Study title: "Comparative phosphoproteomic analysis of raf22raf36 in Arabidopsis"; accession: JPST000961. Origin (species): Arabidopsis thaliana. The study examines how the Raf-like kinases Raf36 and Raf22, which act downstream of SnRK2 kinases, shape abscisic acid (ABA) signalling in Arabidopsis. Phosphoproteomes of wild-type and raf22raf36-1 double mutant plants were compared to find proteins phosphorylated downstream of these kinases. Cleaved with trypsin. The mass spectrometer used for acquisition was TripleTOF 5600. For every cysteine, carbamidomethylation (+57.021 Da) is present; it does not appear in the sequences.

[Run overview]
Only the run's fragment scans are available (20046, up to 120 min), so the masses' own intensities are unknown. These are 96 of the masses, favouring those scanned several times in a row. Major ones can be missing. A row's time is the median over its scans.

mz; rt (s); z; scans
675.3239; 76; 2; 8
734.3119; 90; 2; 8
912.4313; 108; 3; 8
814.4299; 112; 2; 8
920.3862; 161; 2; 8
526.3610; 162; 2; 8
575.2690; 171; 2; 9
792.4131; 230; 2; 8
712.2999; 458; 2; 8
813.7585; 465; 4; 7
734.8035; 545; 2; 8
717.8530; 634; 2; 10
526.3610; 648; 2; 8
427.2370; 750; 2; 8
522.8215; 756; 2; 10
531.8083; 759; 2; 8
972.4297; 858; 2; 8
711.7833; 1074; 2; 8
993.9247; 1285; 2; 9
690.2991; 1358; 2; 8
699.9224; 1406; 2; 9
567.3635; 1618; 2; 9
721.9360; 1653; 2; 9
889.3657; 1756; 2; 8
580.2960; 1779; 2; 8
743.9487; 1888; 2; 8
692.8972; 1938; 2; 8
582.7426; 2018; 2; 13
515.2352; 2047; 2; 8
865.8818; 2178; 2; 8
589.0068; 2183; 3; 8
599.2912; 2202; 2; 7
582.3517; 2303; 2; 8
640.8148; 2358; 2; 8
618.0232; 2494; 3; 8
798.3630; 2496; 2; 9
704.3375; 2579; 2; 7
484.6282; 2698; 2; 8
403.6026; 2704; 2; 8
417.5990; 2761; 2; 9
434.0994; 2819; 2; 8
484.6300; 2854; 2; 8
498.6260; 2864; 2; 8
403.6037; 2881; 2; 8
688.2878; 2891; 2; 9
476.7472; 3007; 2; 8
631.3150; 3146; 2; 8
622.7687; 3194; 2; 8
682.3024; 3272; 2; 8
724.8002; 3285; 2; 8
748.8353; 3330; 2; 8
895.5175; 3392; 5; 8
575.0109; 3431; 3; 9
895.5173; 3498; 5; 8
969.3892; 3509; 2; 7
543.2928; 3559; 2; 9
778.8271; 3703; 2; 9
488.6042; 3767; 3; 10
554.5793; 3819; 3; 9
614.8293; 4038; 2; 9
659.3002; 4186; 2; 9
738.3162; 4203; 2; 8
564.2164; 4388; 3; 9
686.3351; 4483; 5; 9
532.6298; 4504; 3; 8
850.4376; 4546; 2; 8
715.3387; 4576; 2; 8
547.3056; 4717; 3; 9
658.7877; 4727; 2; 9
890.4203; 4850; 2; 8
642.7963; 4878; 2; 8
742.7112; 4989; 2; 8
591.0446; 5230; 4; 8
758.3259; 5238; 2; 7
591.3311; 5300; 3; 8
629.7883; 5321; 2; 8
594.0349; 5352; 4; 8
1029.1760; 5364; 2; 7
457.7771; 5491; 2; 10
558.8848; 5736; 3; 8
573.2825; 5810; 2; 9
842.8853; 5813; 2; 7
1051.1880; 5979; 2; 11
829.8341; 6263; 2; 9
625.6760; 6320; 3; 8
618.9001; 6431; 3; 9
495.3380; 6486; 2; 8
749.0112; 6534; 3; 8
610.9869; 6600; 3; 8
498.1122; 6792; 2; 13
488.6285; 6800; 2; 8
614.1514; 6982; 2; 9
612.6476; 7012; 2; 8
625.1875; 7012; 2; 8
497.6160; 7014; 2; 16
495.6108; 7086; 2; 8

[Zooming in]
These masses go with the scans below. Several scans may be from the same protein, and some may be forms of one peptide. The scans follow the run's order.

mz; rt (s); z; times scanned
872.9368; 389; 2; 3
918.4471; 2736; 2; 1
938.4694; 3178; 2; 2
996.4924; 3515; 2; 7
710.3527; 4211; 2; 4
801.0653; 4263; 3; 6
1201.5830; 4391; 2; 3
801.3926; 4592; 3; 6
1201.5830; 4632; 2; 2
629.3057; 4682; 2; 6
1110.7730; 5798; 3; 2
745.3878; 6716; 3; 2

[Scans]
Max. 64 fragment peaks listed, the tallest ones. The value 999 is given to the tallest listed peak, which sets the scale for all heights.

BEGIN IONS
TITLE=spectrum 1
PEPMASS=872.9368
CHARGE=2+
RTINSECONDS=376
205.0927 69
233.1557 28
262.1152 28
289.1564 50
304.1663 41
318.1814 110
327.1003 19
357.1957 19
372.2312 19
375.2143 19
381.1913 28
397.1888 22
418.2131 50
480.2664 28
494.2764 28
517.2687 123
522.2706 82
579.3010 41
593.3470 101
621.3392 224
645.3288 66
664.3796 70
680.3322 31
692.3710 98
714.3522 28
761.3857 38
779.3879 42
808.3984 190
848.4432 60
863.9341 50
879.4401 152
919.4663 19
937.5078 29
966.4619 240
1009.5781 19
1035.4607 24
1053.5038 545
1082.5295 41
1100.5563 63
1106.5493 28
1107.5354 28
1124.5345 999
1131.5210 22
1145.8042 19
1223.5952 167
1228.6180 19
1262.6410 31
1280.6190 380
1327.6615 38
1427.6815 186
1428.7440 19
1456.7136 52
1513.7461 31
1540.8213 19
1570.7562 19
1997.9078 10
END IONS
Leading candidate: GFIFGVASSAYQVEGGR
Estimated confidence: confident
Runners-up: none found
From: Myrosinase 1 (TGG1, P37702)
Fragment matches:
ion	m/z
y11	1124.5345
y10	1053.5038
y13	1280.6190
y9	966.4619
b6	621.3392
y7	808.3984
y14	1427.6815
y12	1223.5952
y8	879.4401
y5	517.2687
b3	318.1814
a6	593.3470
b7	692.3710
b5	522.2706
a7	664.3796
y6	645.3288
b11	1100.5563
b9-H2O	848.4432
b14	1456.7136
parent-H2O++	863.9341
y3	289.1564
internal FGV	304.1663
b11-H2O	1082.5295
b8-H2O	761.3857
b13	1327.6615
b15	1513.7461
a5	494.2764
y14++	714.3522
b12	1228.6180
b10-H2O	919.4663
b16	1570.7562

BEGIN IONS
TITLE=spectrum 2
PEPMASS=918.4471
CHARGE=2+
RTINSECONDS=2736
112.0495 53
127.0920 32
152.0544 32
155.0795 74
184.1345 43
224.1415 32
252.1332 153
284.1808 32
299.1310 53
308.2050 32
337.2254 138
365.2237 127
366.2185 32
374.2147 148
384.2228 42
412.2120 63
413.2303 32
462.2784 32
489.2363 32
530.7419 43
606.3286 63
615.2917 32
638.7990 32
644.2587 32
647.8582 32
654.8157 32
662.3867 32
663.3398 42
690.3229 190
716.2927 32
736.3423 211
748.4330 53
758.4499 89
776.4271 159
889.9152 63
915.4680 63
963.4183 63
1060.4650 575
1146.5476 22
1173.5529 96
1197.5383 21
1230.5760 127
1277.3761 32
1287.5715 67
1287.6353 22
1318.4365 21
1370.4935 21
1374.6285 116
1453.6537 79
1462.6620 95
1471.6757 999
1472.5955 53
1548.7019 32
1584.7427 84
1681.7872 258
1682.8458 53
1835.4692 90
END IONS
Leading candidate: GPPLPSGGLPGTDNSDQAR
Estimated confidence: confident
Runners-up: none found
From: Oxygen-evolving enhancer protein 3-2, chloroplastic (PSBQ2, Q41932)
Fragment matches:
ion	m/z
y15	1471.6757
y10	1060.4650
y17	1681.7872
y15++	736.3423
y6	690.3229
b9	776.4271
b3	252.1332
y3	374.2147
a4	337.2254
b4	365.2237
y12	1230.5760
y14	1374.6285
y11	1173.5529
b16	1462.6620
y16	1584.7427
y15-H2O	1453.6537
b2	155.0795
y13	1287.5715
b7	606.3286
y9	963.4183
a9	748.4330
y10++	530.7419
b8	663.3398
a3	224.1415
b5	462.2784
y4	489.2363

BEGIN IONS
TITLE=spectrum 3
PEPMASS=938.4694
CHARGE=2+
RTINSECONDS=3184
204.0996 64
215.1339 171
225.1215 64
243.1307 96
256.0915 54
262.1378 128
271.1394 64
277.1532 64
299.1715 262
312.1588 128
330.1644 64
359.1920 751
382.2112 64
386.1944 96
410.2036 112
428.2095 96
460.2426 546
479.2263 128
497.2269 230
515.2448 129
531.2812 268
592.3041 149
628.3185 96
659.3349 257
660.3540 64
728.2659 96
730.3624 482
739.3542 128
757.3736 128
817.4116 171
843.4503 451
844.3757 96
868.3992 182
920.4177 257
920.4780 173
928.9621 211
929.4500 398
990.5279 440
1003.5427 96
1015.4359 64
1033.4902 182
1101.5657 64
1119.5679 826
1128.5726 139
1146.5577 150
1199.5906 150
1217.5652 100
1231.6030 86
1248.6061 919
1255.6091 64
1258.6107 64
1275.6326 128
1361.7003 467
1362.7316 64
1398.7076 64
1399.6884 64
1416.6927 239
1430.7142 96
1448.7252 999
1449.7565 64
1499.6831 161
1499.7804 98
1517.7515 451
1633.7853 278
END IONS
Leading candidate: EIGQSLEEFLAQATPDK
Estimated confidence: confident
Runners-up: none found
From: Sedoheptulose-1,7-bisphosphatase, chloroplastic (At3g55800, P46283)
Fragment matches:
ion	m/z
y13	1448.7252
y11	1248.6061
y10	1119.5679
y3	359.1920
y4	460.2426
y7	730.3624
y12	1361.7003
y8	843.4503
b14	1517.7515
y9	990.5279
parent-H2O++	929.4500
y15	1633.7853
y5	531.2812
internal IGQ	299.1715
y6	659.3349
b13	1416.6927
b5-H2O	497.2269
b9	1033.4902
b8-H2O	868.3992
y15++	817.4116
b10	1146.5577
b11-H2O	1199.5906
b10-H2O	1128.5726
b5	515.2448
y2	262.1378
b7-H2O	739.3542
b7	757.3736
b4-H2O	410.2036
b6	628.3185
b2	243.1307
b4	428.2095
y13-H2O	1430.7142
y11-NH3	1231.6030
b2-H2O	225.1215
internal AQA	271.1394
internal SLE	330.1644
y10-H2O	1101.5657
b13-H2O	1398.7076
b13-NH3	1399.6884

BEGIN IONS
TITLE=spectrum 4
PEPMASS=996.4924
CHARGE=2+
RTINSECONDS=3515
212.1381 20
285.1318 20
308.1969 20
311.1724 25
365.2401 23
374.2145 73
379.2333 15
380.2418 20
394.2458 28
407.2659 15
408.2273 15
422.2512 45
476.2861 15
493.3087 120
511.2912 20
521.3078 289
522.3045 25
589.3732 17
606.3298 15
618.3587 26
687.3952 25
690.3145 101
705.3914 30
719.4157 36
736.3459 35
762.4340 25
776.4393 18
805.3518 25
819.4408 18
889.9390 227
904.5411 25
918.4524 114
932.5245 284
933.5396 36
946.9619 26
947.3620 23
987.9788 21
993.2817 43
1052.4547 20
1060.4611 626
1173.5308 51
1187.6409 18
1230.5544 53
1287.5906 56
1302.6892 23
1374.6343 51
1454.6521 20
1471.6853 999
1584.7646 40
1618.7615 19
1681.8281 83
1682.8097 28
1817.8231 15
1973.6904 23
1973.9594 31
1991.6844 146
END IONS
Against scan 2, this peptide measures about 156.09 Da heavier. The peaks in common include scan 2's y10, y11, y12, y13, y14, y15, y15++ and y16. Shifted by that mass: that scan's b2 to 311.1724 (b4 here), b3 to 408.2273 (b5 here), b4 to 521.3078 (b6 here), b5 to 618.3587 (b7 here), b8 to 819.4408 (b10 here).
Leading candidate: VGGPPLPSGGLPGTDNSDQAR
Estimated confidence: confident
Runners-up: none found
From: Oxygen-evolving enhancer protein 3-2, chloroplastic (PSBQ2, Q41932)
Fragment matches:
ion	m/z
y15	1471.6853
y10	1060.4611
b6	521.3078
b11	932.5245
y18++	889.9390
y19++	918.4524
y6	690.3145
y17	1681.8281
y3	374.2145
y13	1287.5906
y12	1230.5544
y11	1173.5308
y14	1374.6343
y16	1584.7646
y15++	736.3459
b8	705.3914
b7	618.3587
y20++	946.9619
y7	805.3518
b4	311.1724
b8-H2O	687.3952
b15	1302.6892
parent-NH3++	987.9788
y15-NH3	1454.6521
internal PPL	308.1969
b18	1618.7615
b10	819.4408
b14	1187.6409
b5	408.2273

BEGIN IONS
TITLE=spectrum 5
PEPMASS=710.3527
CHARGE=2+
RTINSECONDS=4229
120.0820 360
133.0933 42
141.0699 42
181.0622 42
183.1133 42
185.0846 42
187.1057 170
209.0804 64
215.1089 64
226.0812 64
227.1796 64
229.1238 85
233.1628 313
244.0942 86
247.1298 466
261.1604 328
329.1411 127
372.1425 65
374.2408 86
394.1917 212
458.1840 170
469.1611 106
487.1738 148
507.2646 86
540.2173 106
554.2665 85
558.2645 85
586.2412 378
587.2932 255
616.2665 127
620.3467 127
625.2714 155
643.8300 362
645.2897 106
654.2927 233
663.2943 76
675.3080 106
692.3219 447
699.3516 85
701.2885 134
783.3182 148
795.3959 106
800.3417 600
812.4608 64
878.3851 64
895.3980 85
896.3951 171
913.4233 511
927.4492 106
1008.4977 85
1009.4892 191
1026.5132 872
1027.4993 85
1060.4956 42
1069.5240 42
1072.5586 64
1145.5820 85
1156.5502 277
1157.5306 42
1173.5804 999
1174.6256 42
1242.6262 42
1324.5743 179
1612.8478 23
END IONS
Leading candidate: DVNEQDVLLFID
Estimated confidence: confident
Runners-up: none found
From: ATP synthase subunit beta, chloroplastic (atpB, P19366)
Fragment matches:
ion	m/z
b10	1173.5804
b9	1026.5132
b7	800.3417
b8	913.4233
y2	247.1298
b5	586.2412
imm(F)	120.0820
internal LF	261.1604
internal LF-CO	233.1628
b10-NH3	1156.5502
y3	394.1917
b9-NH3	1009.4892
b8-NH3	896.3951
a2	187.1057
b4	458.1840
internal NEQD	487.1738
b7-NH3	783.3182
b3	329.1411
internal NE	244.0942
internal LLF	374.2408
b8-H2O	895.3980
b9-H2O	1008.4977
a10	1145.5820
internal NE-H2O	226.0812

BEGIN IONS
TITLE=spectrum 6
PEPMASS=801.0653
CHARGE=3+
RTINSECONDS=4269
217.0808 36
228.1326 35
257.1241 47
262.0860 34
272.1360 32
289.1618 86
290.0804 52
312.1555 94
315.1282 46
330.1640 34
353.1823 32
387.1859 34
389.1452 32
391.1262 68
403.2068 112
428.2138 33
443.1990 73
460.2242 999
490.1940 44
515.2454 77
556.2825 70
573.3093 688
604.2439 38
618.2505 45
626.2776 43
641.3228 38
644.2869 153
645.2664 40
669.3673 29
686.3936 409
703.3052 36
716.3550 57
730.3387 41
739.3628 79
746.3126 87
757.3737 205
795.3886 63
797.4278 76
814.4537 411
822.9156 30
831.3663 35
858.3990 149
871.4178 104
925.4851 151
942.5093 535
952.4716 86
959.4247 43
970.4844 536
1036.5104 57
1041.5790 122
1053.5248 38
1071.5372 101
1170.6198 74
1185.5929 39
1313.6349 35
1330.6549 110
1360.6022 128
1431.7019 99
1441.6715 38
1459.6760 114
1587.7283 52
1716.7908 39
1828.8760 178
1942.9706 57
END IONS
Leading candidate: DTLGQEINVTCEVQQLLGNNR
Estimated confidence: confident
Runners-up: none found
From: ATP synthase subunit beta, chloroplastic (atpB, P19366)
Fragment matches:
ion	m/z
y4	460.2242
y5	573.3093
b9	970.4844
y8	942.5093
y7	814.4537
y6	686.3936
b7	757.3737
b16	1828.8760
b6	644.2869
y8-NH3	925.4851
b12	1360.6022
y9	1041.5790
b13	1459.6760
y3	403.2068
y11	1330.6549
b8	871.4178
b10	1071.5372
y12	1431.7019
b3-H2O	312.1555
b9-H2O	952.4716
y2	289.1618
b7-H2O	739.3628
b5	515.2454
y7-NH3	797.4278
y10	1170.6198
y4-NH3	443.1990
y5-NH3	556.2825
internal TCE	391.1262
parent-NH3+++	795.3886
y12++	716.3550
y18++	1036.5104
b14	1587.7283
internal CE	290.0804
internal QQ	257.1241
internal GQE	315.1282
internal VTCE	490.1940
b6-H2O	626.2776
b10-H2O	1053.5248
b13-H2O	1441.6715
b2	217.0808
y11-NH3	1313.6349
internal IN	228.1326
b3	330.1640
b4	387.1859
internal TC	262.0860
internal LGQE	428.2138
y2-NH3	272.1360
y14++	822.9156
y6-NH3	669.3673

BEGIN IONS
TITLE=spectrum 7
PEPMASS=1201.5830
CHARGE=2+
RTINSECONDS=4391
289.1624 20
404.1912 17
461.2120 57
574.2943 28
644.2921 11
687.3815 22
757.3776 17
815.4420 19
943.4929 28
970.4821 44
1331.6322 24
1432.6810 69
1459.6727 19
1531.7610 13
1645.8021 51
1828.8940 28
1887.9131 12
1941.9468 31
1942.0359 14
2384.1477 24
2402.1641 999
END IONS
Compared with scan 6, this peptide measures about 0.98 Da heavier. Shared peaks include that scan's b6, b7, b9, b13, b16 and y2. Shifted by that mass: scan 6's y3 to 404.1912, y4 to 461.2120, y5 to 574.2943, y6 to 687.3815, y7 to 815.4420.
Leading candidate: DTLGQEINVTCEVQQLLGN(+0.98)NR
Estimated confidence: fairly confident
Runners-up: none found
From: ATP synthase subunit beta, chloroplastic (atpB, P19366)
Fragment matches:
ion	m/z
parent	2402.1641
y12	1432.6810
y4	461.2120
y14	1645.8021
b9	970.4821
b17	1941.9468
y5	574.2943
y8	943.4929
b16	1828.8940
y11	1331.6322
y6	687.3815
y2	289.1624
b13	1459.6727
y7	815.4420
b7	757.3776
y3	404.1912
y13	1531.7610
y16	1887.9131
b6	644.2921

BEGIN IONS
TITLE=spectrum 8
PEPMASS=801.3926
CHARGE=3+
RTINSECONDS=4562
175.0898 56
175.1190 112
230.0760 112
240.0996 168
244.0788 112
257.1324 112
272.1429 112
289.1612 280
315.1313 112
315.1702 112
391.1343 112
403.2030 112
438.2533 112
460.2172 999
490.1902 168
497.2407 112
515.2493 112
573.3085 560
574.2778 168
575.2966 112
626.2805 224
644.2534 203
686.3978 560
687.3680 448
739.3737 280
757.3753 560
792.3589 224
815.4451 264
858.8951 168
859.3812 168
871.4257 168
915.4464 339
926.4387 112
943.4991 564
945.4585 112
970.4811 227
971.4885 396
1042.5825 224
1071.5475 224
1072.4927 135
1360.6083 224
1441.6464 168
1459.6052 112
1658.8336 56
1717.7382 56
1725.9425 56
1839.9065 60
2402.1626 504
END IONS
The same neutral mass as scan 7, in a different charge state, but 3 min later. A modification may sit on another residue here, which would move the fragments between the two sites. The peaks in common include that scan's b7, b9, y2, y7 and y8.
Leading candidate: DTLGQEINVTCEVQQ(+0.98)LLGNNR
Estimated confidence: fairly confident
Runners-up: none found
From: ATP synthase subunit beta, chloroplastic (atpB, P19366)
Fragment matches:
ion	m/z
y4	460.2172
y8	943.4991
y5	573.3085
y6	686.3978
b7	757.3753
parent	2402.1626
y2	289.1612
b7-H2O	739.3737
y7	815.4451
b9	970.4811
b6-H2O	626.2805
y9	1042.5825
b10	1071.5475
b12	1360.6083
b8	871.4257
b13-H2O	1441.6464
y1	175.1190
internal GQE	315.1313
internal NVT	315.1702
y3	403.2030
b5-H2O	497.2407
b5	515.2493

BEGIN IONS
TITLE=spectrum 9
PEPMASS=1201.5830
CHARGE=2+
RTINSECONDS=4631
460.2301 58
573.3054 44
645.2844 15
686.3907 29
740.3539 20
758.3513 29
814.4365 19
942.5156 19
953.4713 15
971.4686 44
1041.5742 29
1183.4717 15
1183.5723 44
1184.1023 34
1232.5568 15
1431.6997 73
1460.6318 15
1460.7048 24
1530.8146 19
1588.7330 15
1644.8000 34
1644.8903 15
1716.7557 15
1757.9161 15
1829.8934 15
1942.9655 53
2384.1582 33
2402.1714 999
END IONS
Against scan 6, the neutral mass is about 0.98 Da heavier. The peaks in common include scan 6's y4, y5, y6, y8, y9 and y12. Moved by the same mass: scan 6's b7 to 758.3513, b9 to 971.4686, b13 to 1460.6318, b14 to 1588.7330.
Leading candidate: DTLGQ(+0.98)EINVTCEVQQLLGNNR
Estimated confidence: fairly confident
Runners-up: none found
From: ATP synthase subunit beta, chloroplastic (atpB, P19366)
Fragment matches:
ion	m/z
parent	2402.1714
y12	1431.6997
y4	460.2301
b17	1942.9655
y5	573.3054
b9	971.4686
y14	1644.8000
y6	686.3907
b7	758.3513
y9	1041.5742
b7-H2O	740.3539
y8	942.5156
b15	1716.7557
b13	1460.6318
b6	645.2844
b9-H2O	953.4713
b11	1232.5568
b14	1588.7330
y15	1757.9161
b16	1829.8934

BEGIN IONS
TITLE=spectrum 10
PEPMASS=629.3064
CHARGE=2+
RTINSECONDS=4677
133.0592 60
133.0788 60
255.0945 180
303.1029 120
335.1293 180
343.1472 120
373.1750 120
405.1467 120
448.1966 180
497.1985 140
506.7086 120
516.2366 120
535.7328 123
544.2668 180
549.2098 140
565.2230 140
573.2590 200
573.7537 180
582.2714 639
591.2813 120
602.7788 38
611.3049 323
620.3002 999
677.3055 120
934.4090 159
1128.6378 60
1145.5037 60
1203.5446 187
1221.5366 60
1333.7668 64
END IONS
Leading candidate: no confident match

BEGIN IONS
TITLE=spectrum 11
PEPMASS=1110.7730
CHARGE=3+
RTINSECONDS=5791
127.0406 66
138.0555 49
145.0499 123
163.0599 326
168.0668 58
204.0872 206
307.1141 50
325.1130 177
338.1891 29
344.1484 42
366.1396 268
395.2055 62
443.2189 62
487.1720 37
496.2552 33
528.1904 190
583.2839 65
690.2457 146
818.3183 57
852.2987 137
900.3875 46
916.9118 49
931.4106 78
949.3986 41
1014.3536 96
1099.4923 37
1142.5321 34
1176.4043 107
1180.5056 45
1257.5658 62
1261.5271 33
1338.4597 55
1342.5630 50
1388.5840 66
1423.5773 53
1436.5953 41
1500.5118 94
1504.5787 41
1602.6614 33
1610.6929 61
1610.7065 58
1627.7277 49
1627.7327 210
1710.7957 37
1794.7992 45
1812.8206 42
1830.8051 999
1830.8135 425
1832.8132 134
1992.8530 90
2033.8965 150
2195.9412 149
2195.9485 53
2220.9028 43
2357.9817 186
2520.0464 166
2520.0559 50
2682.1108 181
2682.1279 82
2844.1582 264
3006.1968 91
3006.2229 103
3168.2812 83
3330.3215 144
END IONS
Leading candidate: DIDVMDELN(+1702.58)STGYR
Estimated confidence: fairly confident
Runners-up: none found
From: Myrosinase 1 (TGG1, P37702)
Fragment matches:
ion	m/z
Y1	1830.8051
ox HexHexNAc	366.1396
ox HexNAc	204.0872
ox Hex2HexNAc	528.1904
Y4	2357.9817
Y5	2520.0464
Y2	2033.8965
Y3	2195.9412
parent	3330.3215
b8	931.4106
y5	583.2839
y3	395.2055
b4	443.2189
ox HexNAc-2H2O	168.0668
b7	818.3183
ox HexNAc fragment	138.0555
Y0	1627.7277
b3	344.1484
b13-NH3	1436.5953
y4	496.2552

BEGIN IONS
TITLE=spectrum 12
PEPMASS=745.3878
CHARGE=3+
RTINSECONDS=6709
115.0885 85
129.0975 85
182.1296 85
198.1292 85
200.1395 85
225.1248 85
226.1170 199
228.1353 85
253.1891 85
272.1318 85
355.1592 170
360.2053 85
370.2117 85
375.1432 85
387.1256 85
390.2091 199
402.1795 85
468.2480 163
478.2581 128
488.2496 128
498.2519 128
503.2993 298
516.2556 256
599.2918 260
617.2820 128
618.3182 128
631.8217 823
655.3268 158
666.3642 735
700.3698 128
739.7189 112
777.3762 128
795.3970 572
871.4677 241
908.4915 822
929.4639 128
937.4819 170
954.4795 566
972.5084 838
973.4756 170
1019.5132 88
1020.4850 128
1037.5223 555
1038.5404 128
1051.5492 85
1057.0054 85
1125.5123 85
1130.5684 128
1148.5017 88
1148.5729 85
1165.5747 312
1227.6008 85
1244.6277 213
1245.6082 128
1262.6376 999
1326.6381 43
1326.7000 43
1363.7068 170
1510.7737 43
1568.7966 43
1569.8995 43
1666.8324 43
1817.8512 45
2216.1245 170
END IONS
Leading candidate: QVKPPSSFTPQEIEYLTNR
Estimated confidence: confident
Runners-up: none found
From: Malate dehydrogenase 2, peroxisomal (PMDH2, Q9ZP05)
Fragment matches:
ion	m/z
y10	1262.6376
b9	972.5084
y10++	631.8217
y7	908.4915
y5	666.3642
y6	795.3970
y8	1037.5223
y9	1165.5747
y4	503.2993
b8	871.4677
y10-H2O	1244.6277
y3	390.2091
internal PQ	226.1170
internal PQE	355.1592
y11	1363.7068
internal PQEI	468.2480
b12-NH3++	655.3268
y6-H2O	777.3762
y8-NH3	1020.4850
y10-NH3	1245.6082
parent-NH3+++	739.7189
y8-H2O	1019.5132
a2	200.1395
b2	228.1353
y2-NH3	272.1318
b10-H2O	1051.5492
y9-NH3	1148.5729
y12	1510.7737
b14	1568.7966
y14-H2O	1666.8324

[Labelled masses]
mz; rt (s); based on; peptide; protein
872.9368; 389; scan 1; GFIFGVASSAYQVEGGR; TGG1
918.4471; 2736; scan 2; GPPLPSGGLPGTDNSDQAR; PSBQ2
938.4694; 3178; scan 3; EIGQSLEEFLAQATPDK; At3g55800
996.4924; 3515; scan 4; VGGPPLPSGGLPGTDNSDQAR; PSBQ2
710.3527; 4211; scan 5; DVNEQDVLLFID; atpB
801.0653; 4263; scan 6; DTLGQEINVTCEVQQLLGNNR; atpB
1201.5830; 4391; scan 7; DTLGQEINVTCEVQQLLGN(+0.98)NR; atpB
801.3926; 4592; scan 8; DTLGQEINVTCEVQQ(+0.98)LLGNNR; atpB
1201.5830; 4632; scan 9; DTLGQ(+0.98)EINVTCEVQQLLGNNR; atpB
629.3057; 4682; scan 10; unknown; -
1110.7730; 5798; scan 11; DIDVMDELN(+1702.58)STGYR; TGG1
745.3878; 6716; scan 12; QVKPPSSFTPQEIEYLTNR; PMDH2

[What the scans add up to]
- Scans 1 and 11: 2 peptides of Myrosinase 1 (TGG1, P37702). These scans cover residues 46-62 and 100-113 of its 541 residues.
- Scans 2 and 4: 2 peptides of Oxygen-evolving enhancer protein 3-2, chloroplastic (PSBQ2, Q41932). These scans cover residues 89-109 of its 230 residues.
- Scans 5, 6, 7, 8 and 9: 2 peptides of ATP synthase subunit beta, chloroplastic (atpB, P19366). These scans cover residues 53-73 and 262-273 of its 498 residues.